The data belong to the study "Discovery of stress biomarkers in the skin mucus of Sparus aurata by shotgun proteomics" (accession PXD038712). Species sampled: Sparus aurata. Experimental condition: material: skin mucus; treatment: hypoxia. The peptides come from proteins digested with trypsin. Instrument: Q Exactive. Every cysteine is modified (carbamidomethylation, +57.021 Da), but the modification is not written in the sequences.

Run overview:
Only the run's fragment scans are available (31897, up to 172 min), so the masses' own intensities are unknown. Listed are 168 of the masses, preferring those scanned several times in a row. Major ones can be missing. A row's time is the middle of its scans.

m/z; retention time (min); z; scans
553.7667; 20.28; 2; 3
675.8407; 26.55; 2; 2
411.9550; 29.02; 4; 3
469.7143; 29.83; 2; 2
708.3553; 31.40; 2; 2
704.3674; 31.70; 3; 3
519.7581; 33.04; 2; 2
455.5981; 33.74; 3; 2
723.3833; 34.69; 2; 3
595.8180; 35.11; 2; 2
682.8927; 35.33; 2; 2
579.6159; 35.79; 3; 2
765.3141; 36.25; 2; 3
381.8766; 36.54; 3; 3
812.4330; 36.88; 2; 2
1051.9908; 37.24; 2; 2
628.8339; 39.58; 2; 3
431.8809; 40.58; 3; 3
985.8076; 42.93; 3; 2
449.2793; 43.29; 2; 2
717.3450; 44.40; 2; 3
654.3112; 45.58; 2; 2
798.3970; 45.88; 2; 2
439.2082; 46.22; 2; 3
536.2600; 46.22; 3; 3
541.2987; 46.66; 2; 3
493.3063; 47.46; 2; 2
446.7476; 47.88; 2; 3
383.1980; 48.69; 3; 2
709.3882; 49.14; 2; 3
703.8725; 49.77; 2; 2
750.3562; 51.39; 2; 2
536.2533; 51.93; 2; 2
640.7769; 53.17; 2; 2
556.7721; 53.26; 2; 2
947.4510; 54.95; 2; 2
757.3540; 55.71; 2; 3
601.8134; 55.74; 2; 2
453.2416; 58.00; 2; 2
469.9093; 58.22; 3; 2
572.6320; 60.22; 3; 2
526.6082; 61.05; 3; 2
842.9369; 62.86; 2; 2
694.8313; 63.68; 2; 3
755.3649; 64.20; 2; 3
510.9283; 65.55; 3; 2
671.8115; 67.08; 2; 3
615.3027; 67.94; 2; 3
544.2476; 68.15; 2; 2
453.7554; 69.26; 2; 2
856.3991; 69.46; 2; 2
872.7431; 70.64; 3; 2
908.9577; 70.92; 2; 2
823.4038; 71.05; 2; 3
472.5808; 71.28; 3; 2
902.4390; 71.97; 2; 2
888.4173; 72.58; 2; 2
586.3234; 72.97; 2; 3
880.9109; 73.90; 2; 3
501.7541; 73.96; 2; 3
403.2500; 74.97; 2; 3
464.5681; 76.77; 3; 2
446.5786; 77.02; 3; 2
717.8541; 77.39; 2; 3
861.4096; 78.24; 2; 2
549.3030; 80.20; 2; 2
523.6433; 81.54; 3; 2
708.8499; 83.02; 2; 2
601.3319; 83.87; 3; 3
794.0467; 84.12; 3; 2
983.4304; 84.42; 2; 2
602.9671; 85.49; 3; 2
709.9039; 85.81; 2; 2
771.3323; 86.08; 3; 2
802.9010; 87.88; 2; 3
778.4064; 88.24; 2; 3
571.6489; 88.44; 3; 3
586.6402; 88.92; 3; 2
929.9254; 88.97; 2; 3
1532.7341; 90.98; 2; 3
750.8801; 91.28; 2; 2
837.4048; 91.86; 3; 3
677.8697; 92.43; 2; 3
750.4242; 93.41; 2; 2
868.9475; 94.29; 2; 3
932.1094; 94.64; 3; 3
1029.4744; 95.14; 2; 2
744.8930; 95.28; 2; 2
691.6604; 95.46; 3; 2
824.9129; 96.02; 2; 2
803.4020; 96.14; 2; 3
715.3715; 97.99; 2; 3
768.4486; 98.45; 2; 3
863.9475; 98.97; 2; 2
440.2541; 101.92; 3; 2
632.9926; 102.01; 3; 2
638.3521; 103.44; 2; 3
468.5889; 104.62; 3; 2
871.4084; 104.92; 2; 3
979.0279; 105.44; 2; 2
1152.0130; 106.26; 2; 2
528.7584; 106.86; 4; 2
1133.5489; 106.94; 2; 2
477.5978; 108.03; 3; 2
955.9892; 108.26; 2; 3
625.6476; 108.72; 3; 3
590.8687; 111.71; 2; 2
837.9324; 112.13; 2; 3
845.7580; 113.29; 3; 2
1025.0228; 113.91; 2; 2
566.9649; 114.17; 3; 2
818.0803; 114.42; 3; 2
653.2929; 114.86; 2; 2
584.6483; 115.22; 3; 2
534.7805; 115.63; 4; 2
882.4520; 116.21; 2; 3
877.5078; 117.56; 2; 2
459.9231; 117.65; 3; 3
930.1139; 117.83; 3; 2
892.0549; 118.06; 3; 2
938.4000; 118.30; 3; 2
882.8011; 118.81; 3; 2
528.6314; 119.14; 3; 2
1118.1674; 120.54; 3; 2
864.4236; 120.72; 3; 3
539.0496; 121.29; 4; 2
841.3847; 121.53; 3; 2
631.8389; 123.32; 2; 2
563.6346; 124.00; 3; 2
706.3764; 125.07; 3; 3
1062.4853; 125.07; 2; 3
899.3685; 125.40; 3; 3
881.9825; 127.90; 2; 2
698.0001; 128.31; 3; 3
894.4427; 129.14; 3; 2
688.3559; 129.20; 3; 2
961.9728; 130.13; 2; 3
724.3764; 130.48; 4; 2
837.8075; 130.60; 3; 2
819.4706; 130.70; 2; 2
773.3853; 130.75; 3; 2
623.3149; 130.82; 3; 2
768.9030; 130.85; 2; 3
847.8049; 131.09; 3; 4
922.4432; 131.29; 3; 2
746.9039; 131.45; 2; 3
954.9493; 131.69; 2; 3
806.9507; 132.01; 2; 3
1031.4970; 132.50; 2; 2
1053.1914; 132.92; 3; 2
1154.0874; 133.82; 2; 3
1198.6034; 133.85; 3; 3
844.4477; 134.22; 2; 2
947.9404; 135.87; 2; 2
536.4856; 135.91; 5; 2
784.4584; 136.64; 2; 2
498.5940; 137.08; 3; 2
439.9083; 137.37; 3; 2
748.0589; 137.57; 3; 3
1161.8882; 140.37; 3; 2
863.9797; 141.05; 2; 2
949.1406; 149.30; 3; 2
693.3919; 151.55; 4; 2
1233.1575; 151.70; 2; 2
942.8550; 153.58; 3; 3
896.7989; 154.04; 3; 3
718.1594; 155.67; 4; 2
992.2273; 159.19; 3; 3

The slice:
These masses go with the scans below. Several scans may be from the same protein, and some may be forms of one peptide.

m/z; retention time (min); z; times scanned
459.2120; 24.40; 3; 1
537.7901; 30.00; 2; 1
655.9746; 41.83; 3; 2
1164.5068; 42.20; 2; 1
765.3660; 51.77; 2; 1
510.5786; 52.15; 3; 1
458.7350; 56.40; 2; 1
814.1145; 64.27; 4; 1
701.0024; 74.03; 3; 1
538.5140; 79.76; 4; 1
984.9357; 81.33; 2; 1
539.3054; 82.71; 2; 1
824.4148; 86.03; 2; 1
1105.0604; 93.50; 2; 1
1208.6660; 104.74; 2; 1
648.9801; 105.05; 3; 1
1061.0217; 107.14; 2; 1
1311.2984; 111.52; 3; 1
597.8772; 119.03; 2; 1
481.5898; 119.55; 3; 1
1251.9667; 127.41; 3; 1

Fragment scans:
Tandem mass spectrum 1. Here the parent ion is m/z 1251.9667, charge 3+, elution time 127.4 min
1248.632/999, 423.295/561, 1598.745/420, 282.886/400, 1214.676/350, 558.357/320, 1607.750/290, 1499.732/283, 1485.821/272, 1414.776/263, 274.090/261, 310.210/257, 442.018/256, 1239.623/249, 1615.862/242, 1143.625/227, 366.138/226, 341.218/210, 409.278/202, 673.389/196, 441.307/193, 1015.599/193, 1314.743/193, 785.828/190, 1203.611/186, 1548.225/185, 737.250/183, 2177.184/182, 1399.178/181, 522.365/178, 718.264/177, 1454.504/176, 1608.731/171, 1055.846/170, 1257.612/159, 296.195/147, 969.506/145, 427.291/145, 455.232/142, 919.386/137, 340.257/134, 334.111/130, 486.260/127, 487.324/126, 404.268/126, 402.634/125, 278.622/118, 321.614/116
Proposed peptides: no confident match

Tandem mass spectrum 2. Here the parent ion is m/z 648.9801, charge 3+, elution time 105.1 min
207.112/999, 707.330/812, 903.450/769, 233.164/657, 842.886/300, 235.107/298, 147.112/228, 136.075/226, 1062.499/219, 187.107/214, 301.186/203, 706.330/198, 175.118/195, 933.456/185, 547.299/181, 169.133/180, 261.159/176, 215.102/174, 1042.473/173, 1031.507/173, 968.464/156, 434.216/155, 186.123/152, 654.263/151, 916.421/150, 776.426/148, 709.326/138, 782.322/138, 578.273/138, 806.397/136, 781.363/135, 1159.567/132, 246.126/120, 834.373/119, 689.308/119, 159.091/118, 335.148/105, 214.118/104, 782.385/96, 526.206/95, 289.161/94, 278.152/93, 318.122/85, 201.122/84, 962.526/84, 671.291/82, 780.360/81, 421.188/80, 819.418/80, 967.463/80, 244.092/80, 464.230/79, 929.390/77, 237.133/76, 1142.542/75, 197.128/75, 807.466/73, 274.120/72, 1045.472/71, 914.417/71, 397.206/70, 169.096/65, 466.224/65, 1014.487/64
Proposed peptides:
  LFCLDHQQPVCLVCR - very high, 98%
Ion assignments:
707.330,y5
903.450,y7
233.164,a2
842.886,y13++
706.330,y11++
175.118,y1
547.299,y4
169.133,int PV-CO
261.159,b2
1042.473,b8
1031.507,y8
434.216,y3
916.421,y14++
806.397,y6
1159.567,y9
246.126,int CL-CO
834.373,y13-NH3++
335.148,y2
526.206,int CLDH
318.122,y2-NH3
421.188,b3
1142.542,y9-NH3
197.128,int PV
274.120,int CL
914.417,b7
1014.487,y8-NH3

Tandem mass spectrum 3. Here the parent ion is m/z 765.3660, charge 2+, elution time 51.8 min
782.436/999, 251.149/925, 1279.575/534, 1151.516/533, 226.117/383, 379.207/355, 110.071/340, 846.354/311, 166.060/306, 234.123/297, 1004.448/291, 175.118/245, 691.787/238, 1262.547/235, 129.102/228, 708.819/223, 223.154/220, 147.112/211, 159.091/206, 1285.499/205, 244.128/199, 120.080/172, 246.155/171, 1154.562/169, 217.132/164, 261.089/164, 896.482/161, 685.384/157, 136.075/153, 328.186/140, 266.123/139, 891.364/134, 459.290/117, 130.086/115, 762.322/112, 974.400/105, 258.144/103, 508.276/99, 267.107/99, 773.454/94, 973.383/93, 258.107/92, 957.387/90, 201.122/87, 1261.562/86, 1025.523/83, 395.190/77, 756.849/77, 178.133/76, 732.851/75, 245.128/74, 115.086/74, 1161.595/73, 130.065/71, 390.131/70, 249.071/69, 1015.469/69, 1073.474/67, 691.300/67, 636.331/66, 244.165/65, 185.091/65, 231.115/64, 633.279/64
Proposed peptides:
  LHQFLEEEEEAR - very high, 99%
Ion assignments:
251.149,b2
1279.575,y10
1151.516,y9
379.207,b3
110.071,Imm-H
1004.448,y8
175.118,y1
1262.547,y10-NH3
708.819,y11++
223.154,a2
120.080,Imm-F
246.155,y2
266.123,int HQ
891.364,y7
762.322,y6
1261.562,y10-H2O
756.849,precursor-NH3++
633.279,y5

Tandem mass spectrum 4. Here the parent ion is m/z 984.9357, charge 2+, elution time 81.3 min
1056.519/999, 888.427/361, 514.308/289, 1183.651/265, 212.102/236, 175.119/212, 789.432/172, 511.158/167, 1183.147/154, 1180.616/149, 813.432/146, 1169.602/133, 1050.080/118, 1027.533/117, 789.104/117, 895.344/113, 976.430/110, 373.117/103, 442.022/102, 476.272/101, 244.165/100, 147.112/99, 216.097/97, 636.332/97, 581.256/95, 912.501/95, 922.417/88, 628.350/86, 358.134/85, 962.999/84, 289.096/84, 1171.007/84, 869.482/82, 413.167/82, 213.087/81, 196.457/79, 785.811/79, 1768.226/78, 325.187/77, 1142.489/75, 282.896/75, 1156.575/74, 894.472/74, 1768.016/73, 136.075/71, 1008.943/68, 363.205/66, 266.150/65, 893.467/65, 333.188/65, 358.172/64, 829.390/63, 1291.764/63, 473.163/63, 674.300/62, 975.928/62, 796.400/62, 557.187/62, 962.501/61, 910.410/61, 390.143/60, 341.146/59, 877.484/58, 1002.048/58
Proposed peptides:
  QCTCSYIPAPEADITDK - high, 90%
Ion assignments:
1056.519,y10
888.427,y8
1169.602,y11
895.344,b7-H2O
976.430,precursor-NH3++
373.117,b3-NH3
476.272,y4
147.112,y1
581.256,int PAPEAD
289.096,b2
413.167,int PEAD
136.075,Imm-Y
266.150,int PAP
975.928,precursor-H2O++
390.143,b3

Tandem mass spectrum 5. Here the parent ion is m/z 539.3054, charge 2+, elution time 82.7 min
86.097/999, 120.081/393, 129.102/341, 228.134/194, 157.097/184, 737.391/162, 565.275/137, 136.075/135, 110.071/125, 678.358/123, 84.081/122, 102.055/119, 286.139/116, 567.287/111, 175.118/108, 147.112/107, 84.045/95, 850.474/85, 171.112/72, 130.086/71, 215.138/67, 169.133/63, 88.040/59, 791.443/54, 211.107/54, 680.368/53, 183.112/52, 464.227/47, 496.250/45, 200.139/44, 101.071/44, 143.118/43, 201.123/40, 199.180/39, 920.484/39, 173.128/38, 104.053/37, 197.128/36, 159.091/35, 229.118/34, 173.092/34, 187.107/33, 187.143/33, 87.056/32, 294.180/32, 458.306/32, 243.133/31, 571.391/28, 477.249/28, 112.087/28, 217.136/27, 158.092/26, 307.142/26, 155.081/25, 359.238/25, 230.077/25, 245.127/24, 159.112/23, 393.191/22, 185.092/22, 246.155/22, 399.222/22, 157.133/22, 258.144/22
Proposed peptides:
  LNLGLATYGR - very high, 99%
Ion assignments:
86.097,Imm-L/I
228.134,b2
737.391,y7
136.075,Imm-Y
567.287,y5
175.118,y1
850.474,y8
211.107,b2-NH3
680.368,y6
496.250,y4
200.139,a2
87.056,Imm-N
112.087,Imm-R-NH3
158.092,y1-NH3

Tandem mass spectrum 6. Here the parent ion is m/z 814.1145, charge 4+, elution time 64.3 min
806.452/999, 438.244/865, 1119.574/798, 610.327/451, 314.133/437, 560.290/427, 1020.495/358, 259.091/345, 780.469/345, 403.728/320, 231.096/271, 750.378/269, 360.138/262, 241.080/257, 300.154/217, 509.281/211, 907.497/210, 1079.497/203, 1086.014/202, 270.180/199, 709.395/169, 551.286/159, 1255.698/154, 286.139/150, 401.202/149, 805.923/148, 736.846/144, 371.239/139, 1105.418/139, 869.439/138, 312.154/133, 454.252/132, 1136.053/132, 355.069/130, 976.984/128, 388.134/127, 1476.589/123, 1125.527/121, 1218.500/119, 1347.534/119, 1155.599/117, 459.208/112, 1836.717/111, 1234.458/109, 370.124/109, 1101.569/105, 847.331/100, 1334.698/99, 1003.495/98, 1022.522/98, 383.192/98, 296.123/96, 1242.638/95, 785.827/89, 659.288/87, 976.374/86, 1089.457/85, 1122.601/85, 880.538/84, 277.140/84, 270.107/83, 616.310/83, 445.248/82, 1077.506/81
Proposed peptides:
  AEVTEEIEDSKEEEEEEEPDTPVTAPGHK - high, 90%
Ion assignments:
806.452,y8
438.244,y4
1119.574,y11
610.327,y6
314.133,int PDT
560.290,y11++
259.091,int EE
403.728,y8++
231.096,int TE
360.138,int TEE
241.080,int EE-H2O
300.154,b3
509.281,y5
907.497,y9
709.395,y7
551.286,y11-H2O++
401.202,b4
454.252,y9++
388.134,int EEE
459.208,int EVTE
370.124,int EEE-H2O
1101.569,y11-H2O
1022.522,y10
383.192,b4-H2O
296.123,int PDT-H2O
659.288,b6
445.248,y9-H2O++

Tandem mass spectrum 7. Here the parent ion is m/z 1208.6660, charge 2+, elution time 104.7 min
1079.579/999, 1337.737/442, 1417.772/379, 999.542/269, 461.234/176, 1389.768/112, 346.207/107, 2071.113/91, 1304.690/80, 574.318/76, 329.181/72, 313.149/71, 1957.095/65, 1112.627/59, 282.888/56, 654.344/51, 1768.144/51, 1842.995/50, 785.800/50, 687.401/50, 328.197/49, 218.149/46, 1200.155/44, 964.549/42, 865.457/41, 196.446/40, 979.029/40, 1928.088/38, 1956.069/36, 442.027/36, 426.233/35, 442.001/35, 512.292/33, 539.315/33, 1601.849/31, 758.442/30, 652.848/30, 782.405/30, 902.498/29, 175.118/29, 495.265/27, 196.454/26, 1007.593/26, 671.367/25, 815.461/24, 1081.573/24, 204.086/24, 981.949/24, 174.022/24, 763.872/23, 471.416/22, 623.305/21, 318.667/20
Proposed peptides:
  VQQRPLLEDPQLPSGALIDQAK - very high, 99%
Ion assignments:
1079.579,b9
1337.737,y13
1417.772,b12
999.542,y10
461.234,y4
346.207,y3
2071.113,b19
1304.690,b11
574.318,y5
329.181,y3-NH3
313.149,int PSGA
1112.627,y11
1842.995,b17
687.401,y6
328.197,a3
218.149,y2
1200.155,precursor-NH3++
964.549,b8
865.457,b16++
1928.088,a18
1956.069,b18
426.233,int QLPS
512.292,b4
539.315,int PSGALI
1601.849,b14
758.442,y7
652.848,b11++
782.405,y15-H2O++
902.498,y9
495.265,b4-NH3
815.461,y8

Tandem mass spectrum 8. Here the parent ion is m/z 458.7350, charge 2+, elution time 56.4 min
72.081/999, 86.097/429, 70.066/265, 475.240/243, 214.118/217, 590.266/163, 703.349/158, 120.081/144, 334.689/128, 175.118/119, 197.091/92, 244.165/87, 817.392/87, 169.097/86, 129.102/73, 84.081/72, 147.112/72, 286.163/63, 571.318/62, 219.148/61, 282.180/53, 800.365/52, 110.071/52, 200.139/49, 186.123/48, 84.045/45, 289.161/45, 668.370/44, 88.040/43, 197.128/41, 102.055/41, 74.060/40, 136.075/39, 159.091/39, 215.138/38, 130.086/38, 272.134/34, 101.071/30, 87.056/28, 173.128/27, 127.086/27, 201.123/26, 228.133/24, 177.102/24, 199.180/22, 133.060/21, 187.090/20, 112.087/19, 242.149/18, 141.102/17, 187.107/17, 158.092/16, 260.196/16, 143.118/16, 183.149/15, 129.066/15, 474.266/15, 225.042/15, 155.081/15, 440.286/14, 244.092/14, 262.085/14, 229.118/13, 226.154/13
Proposed peptides:
  VNLDWNR - very high, 99%
Ion assignments:
72.081,Imm-V
86.097,Imm-L/I
475.240,y3
214.118,b2
590.266,y4
703.349,y5
175.118,y1
197.091,b2-NH3
817.392,y6
800.365,y6-NH3
200.139,int NL-CO
186.123,a2
289.161,y2
88.040,Imm-D
159.091,Imm-W
272.134,y2-NH3
87.056,Imm-N
201.123,int LD-CO
228.133,int NL
112.087,Imm-R-NH3
158.092,y1-NH3
229.118,int LD

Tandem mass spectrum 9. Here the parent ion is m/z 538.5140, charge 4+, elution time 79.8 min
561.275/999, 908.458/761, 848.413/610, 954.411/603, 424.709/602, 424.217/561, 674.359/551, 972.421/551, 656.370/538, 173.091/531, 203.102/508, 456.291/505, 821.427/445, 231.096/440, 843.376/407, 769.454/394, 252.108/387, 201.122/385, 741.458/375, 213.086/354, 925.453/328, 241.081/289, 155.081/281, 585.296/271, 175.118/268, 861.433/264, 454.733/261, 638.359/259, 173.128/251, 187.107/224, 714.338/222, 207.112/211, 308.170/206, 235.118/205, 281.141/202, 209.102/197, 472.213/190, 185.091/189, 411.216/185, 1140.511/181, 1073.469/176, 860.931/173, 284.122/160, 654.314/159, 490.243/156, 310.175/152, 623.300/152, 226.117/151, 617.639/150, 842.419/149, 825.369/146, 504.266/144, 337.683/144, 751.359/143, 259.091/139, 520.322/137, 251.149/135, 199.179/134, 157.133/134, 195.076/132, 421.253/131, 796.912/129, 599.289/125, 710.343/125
Proposed peptides:
  ATEEELRAEDVSFLHNYK - very high, 99%
Ion assignments:
561.275,y4
908.458,y7
424.217,y3
674.359,y5
173.091,b2
821.427,y6
925.453,y15++
155.081,b2-H2O
861.433,y14++ isotope
454.733,y7++
281.141,y4++
472.213,int RAED
411.216,y6++
860.931,y14++
284.122,b3-H2O
310.175,y2
504.266,y8++
337.683,y5++

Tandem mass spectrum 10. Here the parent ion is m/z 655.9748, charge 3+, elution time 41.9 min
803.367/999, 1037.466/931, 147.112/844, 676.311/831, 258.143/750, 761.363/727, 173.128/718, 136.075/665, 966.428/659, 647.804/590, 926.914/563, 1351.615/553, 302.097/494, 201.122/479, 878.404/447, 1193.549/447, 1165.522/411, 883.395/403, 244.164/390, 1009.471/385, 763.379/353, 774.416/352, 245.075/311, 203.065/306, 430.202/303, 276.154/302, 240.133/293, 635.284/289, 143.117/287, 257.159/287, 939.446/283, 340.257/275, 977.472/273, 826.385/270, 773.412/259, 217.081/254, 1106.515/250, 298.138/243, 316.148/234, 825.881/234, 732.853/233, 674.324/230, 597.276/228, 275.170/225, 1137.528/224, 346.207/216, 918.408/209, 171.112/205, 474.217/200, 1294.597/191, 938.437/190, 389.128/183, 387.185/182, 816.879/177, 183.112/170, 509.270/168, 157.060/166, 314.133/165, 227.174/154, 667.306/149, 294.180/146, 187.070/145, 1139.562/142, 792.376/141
Proposed peptides:
  LSDEGLGTSEVDKTEEEK - very high, 99%
Ion assignments:
147.112,y1
676.311,y12++
258.143,y2-H2O
761.363,y14++
173.128,a2
647.804,y11++
926.914,y17++
1351.615,y12
302.097,int DEG
201.122,b2
878.404,y7
1193.549,y10
883.395,y16++
763.379,y6
245.075,int DE
203.065,int SD
276.154,y2
635.284,y5
143.117,int GL-CO
977.472,y8
826.385,y15++ isotope
217.081,int SE
1106.515,y9
298.138,b3-H2O
316.148,b3
825.881,y15++
732.853,y13++
597.276,y10++
918.408,y17-NH3++
171.112,int GL
474.217,int DKTE
1294.597,y11
389.128,int SDEG
387.185,y3-H2O
816.879,y15-H2O++
183.112,b2-H2O
667.306,y12-H2O++
187.070,int EG

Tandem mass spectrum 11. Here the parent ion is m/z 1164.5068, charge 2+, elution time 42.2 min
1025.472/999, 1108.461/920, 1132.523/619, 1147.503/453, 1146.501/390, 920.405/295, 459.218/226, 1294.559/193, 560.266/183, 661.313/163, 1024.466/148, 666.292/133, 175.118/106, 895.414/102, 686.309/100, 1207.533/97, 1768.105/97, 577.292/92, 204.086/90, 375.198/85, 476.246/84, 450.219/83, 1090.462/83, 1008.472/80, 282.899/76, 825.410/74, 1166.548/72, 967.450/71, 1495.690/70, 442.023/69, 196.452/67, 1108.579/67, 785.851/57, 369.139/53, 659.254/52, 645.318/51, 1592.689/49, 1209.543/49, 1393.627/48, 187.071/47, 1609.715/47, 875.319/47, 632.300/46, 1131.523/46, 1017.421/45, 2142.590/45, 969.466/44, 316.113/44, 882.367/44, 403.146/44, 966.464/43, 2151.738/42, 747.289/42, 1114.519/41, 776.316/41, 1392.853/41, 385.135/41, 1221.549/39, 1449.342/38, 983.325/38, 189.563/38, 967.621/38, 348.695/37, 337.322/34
Proposed peptides:
  ADESTSQDTVSVPESETDSESK - high, 90%
Ion assignments:
1108.461,y10
1294.559,y12
666.292,y6
1207.533,y11
450.219,y4
659.254,int PESETD
1592.689,y15-NH3
1393.627,y13
187.071,b2
1609.715,y15
316.113,b3
882.367,y8
403.146,b4
385.135,b4-H2O

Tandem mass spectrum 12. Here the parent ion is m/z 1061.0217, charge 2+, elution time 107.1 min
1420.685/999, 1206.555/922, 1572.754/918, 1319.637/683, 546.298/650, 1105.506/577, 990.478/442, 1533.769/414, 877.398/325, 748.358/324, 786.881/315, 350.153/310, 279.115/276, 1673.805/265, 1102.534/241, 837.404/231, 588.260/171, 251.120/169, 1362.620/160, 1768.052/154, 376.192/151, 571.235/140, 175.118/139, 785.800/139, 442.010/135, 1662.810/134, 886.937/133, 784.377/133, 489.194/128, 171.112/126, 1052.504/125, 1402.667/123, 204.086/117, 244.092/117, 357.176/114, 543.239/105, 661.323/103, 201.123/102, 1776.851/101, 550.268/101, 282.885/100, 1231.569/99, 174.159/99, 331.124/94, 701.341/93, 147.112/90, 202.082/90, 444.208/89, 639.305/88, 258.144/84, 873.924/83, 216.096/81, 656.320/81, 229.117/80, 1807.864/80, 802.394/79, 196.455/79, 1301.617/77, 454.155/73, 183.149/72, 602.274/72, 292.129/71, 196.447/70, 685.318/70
Proposed peptides:
  VASSNELTLTDIESDGLSNR - very high, 99%
Ion assignments:
1420.685,y13
1206.555,y11
1319.637,y12
546.298,y5
1105.506,y10
990.478,y9
1533.769,y14
877.398,y8
748.358,y7
588.260,b6
376.192,y3
571.235,b6-NH3
175.118,y1
1662.810,y15
784.377,b8-H2O
171.112,b2
1052.504,precursor-NH3++
1402.667,y13-H2O
244.092,int NE
357.176,int NEL
661.323,y6
201.123,int LS
1776.851,y16
331.124,int SNE
701.341,b7
202.082,int SN
444.208,int SNEL
258.144,b3
216.096,int NE-CO
229.117,int DI
802.394,b8
1301.617,y12-H2O
Probably mixed in: MFAVTPLMEPVERDEETK (2+, m/z 1061.52): y1 147.112, b2 279.115, b3 350.153, b5 550.268, y9 1102.534, y10 1231.569, y11 1362.620, y13 1572.754, y14 1673.805

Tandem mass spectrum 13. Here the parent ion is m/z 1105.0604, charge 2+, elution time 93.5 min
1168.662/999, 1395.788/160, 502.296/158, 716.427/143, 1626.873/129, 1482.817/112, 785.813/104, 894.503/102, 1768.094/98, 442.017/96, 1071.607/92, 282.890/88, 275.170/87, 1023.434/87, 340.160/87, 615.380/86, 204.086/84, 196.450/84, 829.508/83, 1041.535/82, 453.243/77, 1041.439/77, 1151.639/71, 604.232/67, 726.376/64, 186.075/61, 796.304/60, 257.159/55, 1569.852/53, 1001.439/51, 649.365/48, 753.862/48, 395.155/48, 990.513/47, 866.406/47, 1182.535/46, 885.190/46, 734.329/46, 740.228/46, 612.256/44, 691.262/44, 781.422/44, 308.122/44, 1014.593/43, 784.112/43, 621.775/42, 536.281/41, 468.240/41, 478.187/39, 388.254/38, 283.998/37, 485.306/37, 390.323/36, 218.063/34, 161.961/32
Proposed peptides:
  SGYSSTGSSGGLPGGQITLNIQK - very high, 99%
Ion assignments:
1168.662,y11
1395.788,y14
502.296,y4
716.427,y6
1626.873,y17
1482.817,y15
1071.607,y10
275.170,y2
1023.434,b12-H2O
340.160,int PGGQ
615.380,y5
829.508,y7
453.243,int PGGQI
1041.439,b12
1151.639,y11-NH3
796.304,b9-H2O
257.159,y2-H2O
1569.852,y16
395.155,b4
308.122,b3
1014.593,y9
388.254,y3

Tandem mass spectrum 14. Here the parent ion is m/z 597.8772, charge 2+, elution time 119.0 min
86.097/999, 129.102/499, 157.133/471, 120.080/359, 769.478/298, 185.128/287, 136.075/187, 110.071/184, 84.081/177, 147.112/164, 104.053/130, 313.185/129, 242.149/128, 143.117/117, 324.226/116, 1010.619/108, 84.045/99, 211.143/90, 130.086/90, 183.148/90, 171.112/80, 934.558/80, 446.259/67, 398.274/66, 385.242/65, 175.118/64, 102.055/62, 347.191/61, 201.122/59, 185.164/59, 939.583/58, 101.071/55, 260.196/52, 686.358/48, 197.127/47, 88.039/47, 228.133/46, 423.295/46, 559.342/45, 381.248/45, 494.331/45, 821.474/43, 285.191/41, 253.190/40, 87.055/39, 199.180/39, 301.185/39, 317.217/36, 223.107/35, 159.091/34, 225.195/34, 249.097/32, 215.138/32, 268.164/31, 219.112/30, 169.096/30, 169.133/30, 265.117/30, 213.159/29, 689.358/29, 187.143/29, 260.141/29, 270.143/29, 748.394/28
Proposed peptides:
  ALAGLPLLVAEK - very high, 99%
Ion assignments:
86.097,Imm-L/I
129.102,y1-H2O
157.133,a2
769.478,y7
185.128,b2
84.081,Imm-K-NH3
147.112,y1
313.185,b4
242.149,int LAG
143.117,int GL-CO
324.226,int LPL
1010.619,y10
84.045,Imm-E-H2O
211.143,int LP
130.086,y1-NH3
183.148,int LP-CO
171.112,int GL
446.259,y4
385.242,y7++
102.055,Imm-E
347.191,y3
185.164,int LV-CO
939.583,y9
423.295,int PLLV
559.342,y5
381.248,int GLPL
494.331,int PLLVA
285.191,a4
268.164,int GLP
213.159,int LV

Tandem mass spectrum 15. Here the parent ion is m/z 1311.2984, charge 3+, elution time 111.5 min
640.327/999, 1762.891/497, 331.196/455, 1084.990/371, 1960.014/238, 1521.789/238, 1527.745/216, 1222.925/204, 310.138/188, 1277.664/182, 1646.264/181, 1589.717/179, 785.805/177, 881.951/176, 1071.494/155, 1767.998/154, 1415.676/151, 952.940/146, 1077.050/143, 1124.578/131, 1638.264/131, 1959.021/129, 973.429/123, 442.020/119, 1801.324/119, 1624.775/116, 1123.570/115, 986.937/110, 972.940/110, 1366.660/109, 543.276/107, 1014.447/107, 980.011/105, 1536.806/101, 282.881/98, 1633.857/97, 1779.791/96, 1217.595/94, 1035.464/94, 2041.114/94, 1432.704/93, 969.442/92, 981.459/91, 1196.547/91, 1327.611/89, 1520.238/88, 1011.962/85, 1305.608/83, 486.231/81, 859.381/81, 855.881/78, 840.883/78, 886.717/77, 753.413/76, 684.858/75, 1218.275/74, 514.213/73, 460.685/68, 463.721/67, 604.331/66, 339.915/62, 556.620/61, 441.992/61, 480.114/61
Proposed peptides: unknown

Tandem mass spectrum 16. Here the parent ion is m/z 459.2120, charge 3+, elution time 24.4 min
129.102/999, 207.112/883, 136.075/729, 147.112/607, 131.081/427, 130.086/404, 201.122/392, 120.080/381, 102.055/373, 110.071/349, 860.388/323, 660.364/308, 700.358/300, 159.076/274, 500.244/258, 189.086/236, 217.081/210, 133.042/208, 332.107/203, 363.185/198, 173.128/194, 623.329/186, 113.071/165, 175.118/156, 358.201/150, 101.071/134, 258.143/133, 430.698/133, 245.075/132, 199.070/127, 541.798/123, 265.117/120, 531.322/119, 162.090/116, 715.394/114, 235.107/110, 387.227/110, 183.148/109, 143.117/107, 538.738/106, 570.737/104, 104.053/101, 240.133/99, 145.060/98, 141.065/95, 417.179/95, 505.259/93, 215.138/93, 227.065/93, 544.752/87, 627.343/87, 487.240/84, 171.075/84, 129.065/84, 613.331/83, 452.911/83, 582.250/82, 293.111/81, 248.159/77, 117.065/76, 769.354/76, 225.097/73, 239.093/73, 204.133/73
Proposed peptides:
  ASEDLCSLHSEK - very high, 99%
Ion assignments:
129.102,y1-H2O
147.112,y1
131.081,a2
130.086,y1-NH3
102.055,Imm-E
110.071,Imm-H
860.388,y7
700.358,y6
159.076,b2
500.244,y4
133.042,Imm-C(cam)
332.107,int SED
363.185,y3
258.143,y2-H2O
430.698,y7++
141.065,b2-H2O
544.752,y9++
487.240,y8++
613.331,y5

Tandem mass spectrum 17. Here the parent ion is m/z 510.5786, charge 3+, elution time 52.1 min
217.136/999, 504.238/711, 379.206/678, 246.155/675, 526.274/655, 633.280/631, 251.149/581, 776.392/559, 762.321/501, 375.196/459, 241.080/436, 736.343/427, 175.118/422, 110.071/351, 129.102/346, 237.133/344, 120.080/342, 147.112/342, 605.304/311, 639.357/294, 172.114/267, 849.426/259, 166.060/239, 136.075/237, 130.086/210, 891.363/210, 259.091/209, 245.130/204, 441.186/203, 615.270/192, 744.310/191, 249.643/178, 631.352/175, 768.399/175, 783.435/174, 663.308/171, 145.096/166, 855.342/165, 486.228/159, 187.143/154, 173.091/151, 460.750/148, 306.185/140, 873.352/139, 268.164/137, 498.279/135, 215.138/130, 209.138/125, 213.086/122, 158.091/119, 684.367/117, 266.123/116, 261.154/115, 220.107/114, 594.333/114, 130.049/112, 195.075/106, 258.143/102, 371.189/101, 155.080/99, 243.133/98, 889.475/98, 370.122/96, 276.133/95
Same neutral mass as scan 3, in a different charge state and at about the same time. Recurring here: that scan's b2, b3, y1, y2, y5, y6 and y7.
Proposed peptides:
  LHQFLEEEEEAR - very high, 99%
Ion assignments:
504.238,y4
379.206,b3
246.155,y2
526.274,b4
633.280,y5
251.149,b2
762.321,y6
375.196,y3
241.080,int EE-H2O
175.118,y1
110.071,Imm-H
120.080,Imm-F
639.357,b5
891.363,y7
259.091,int EE
615.270,y5-H2O
744.310,y6-H2O
768.399,b6
486.228,y4-H2O
873.352,y7-H2O
498.279,a4
215.138,int LE-CO
158.091,y1-NH3
266.123,int HQ
243.133,int LE
276.133,int QF

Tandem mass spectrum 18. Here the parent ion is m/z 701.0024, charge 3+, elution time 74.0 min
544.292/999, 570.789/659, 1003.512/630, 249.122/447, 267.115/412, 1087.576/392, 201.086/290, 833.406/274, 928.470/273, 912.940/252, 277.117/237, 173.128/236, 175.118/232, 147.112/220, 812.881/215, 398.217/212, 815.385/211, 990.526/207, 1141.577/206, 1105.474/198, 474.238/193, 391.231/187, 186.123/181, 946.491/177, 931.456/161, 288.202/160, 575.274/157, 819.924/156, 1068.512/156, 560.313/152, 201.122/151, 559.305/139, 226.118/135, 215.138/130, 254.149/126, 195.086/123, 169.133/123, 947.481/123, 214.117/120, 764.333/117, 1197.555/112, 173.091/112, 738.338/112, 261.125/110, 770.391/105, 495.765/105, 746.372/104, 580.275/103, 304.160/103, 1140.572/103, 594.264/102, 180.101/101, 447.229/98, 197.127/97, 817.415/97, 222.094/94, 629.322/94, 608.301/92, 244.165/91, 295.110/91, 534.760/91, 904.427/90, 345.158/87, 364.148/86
Proposed peptides:
  FESLNAELEHNQELANSR - very high, 99%
Ion assignments:
249.122,a2
912.940,y16++
277.117,b2
175.118,y1
812.881,y14++
931.456,y8
1068.512,y9
560.313,y5
1197.555,y10
447.229,y4
817.415,y7
534.760,y9++
364.148,b3

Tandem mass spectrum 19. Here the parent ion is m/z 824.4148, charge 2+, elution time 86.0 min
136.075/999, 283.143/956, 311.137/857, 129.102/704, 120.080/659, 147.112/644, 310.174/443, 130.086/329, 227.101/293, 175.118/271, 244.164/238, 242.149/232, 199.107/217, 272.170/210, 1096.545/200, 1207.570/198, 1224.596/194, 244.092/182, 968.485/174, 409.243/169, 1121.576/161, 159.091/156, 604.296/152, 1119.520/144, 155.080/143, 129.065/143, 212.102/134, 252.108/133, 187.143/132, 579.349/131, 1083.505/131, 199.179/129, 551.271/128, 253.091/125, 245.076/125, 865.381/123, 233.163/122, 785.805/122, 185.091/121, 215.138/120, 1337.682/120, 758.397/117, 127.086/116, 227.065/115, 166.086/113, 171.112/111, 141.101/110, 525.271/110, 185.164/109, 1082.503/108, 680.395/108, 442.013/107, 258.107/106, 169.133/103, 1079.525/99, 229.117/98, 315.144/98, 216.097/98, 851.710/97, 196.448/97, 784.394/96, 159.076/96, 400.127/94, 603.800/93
Proposed peptides:
  YFIQQCQTGLVYK - very high, 99%
Ion assignments:
136.075,Imm-Y
283.143,a2
311.137,b2
129.102,y1-H2O
120.080,Imm-F
147.112,y1
310.174,y2
130.086,y1-NH3
242.149,int IQ
1096.545,y9
1207.570,y10-NH3
1224.596,y10
968.485,y8
409.243,y3
604.296,y10-NH3++
579.349,y5
1337.682,y11
171.112,int GL
680.395,y6
1079.525,y9-NH3
159.076,int TG
603.800,y10-H2O++
Probably mixed in: GAWVHPEIDNPEYTHDATMYK (3+, m/z 825.37): b2 129.065, b3 315.144, b5 551.271, y7 865.381, b10 1119.520

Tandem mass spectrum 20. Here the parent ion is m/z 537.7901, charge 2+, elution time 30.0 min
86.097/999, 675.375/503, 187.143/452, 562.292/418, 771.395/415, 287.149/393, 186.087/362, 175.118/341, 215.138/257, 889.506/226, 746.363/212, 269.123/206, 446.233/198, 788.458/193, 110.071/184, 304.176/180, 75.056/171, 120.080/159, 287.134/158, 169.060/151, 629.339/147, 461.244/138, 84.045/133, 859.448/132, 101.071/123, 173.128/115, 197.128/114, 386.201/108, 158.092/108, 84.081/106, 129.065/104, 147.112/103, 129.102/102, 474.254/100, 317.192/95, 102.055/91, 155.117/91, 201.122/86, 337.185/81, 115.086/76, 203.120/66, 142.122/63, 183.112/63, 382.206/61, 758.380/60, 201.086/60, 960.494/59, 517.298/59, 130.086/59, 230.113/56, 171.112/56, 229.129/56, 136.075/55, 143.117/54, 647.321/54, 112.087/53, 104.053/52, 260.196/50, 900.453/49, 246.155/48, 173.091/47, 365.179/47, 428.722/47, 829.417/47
Proposed peptides:
  FRPIDEAAR - very high, 99%
Ion assignments:
86.097,Imm-L/I
771.395,y7
287.149,b2-NH3
175.118,y1
446.233,y4
304.176,b2
120.080,Imm-F
629.339,b5
84.045,Imm-E-H2O
386.201,y7++
158.092,y1-NH3
317.192,y3
102.055,Imm-E
758.380,b6
229.129,y2-NH3
112.087,Imm-R-NH3
900.453,b8
246.155,y2
829.417,b7

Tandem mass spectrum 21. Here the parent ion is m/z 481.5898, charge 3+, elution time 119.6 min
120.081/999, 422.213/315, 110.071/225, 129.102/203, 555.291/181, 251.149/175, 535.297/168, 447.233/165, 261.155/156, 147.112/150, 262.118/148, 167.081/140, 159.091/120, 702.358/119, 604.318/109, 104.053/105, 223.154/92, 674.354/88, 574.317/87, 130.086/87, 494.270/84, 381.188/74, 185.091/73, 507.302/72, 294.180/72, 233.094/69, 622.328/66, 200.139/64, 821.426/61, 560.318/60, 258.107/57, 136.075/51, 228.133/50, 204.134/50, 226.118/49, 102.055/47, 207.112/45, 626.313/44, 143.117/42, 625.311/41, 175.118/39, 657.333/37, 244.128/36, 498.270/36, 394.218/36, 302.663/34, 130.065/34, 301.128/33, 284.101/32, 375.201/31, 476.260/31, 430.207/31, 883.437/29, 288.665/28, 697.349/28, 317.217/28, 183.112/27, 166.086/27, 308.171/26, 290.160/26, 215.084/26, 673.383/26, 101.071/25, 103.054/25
Proposed peptides:
  HLGNLSFNIWNK - very high, 99%
Ion assignments:
120.081,Imm-F
422.213,b4
110.071,Imm-H
129.102,y1-H2O
251.149,b2
535.297,b5
447.233,y3
261.155,y2
147.112,y1
262.118,int FN
159.091,Imm-W
604.318,b6-H2O
223.154,a2
674.354,y5
130.086,y1-NH3
507.302,a5
622.328,b6
200.139,int NL-CO
821.426,y6
560.318,y4
228.133,int NL
657.333,y5-NH3
244.128,y2-NH3
394.218,a4
302.663,b6-H2O++
301.128,int WN
375.201,int FNI
430.207,y3-NH3
883.437,b8
308.171,b3
290.160,b3-H2O
Probably mixed in: HGSVIMAAVGEAIGK (3+, m/z 480.59): y2 204.134, y3 317.217, b4 381.188, b5 494.270, y6 574.317, b6 625.311, y7 673.383

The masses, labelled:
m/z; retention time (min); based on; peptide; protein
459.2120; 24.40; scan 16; ASEDLCSLHSEK; Nuclear factor 7, brain-like (A0A671WF39)
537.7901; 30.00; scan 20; FRPIDEAAR; Nuclear factor 7, brain-like (A0A671WF39)
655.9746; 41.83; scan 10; LSDEGLGTSEVDKTEEEK; SLK
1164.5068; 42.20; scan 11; ADESTSQDTVSVPESETDSESK; SLK
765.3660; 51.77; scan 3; LHQFLEEEEEAR; Nuclear factor 7, brain-like (A0A671WF39)
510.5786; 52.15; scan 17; LHQFLEEEEEAR; Nuclear factor 7, brain-like (A0A671WF39)
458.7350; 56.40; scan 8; VNLDWNR; Nuclear factor 7, brain-like (A0A671WF39)
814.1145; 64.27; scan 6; AEVTEEIEDSKEEEEEEEPDTPVTAPGHK; SLK
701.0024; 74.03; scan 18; FESLNAELEHNQELANSR; RNF40
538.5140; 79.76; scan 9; ATEEELRAEDVSFLHNYK; Nuclear factor 7, brain-like (A0A671WF39)
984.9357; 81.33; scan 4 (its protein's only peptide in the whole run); QCTCSYIPAPEADITDK; Zgc:123217 (A0A671YES1) (rests on one peptide)
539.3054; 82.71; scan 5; LNLGLATYGR; chitinase (A0A671UXY1)
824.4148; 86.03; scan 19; YFIQQCQTGLVYK; chitinase (A0A671UXY1)
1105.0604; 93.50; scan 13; SGYSSTGSSGGLPGGQITLNIQK; RNF40
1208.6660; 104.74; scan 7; VQQRPLLEDPQLPSGALIDQAK; Nuclear factor 7, brain-like (A0A671WF39)
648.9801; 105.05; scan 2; LFCLDHQQPVCLVCR; Nuclear factor 7, brain-like (A0A671WF39)
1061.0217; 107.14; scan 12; VASSNELTLTDIESDGLSNR; MYO18A
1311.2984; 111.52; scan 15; unlabelled; -
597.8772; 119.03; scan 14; ALAGLPLLVAEK; eif5b
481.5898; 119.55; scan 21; HLGNLSFNIWNK; Nuclear factor 7, brain-like (A0A671WF39)
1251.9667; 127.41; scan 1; unlabelled; -

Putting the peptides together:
- Scans 2, 3, 7, 8, 9, 16, 17, 20 and 21: 8 peptides of Nuclear factor 7, brain-like (LOC115596144, A0A671WF39). These scans cover residues 79-90, 93-107, 117-125, 177-188, 223-240, 246-279 and 405-411 of its 463 residues.
- Scans 5 and 19: 2 peptides of chitinase (A0A671UXY1). These scans cover residues 223-232 and 378-390 of its 399 residues.
- Scans 6, 10 and 11: 3 peptides of non-specific serine/threonine protein kinase (SLK, A0A671WEK7). These scans cover residues 310-338, 381-398 and 676-697 of its 1204 residues.
- Scans 13 and 18: 2 peptides of E3 ubiquitin protein ligase (RNF40, A0A671W5H6). These scans cover residues 398-438 of its 1040 residues.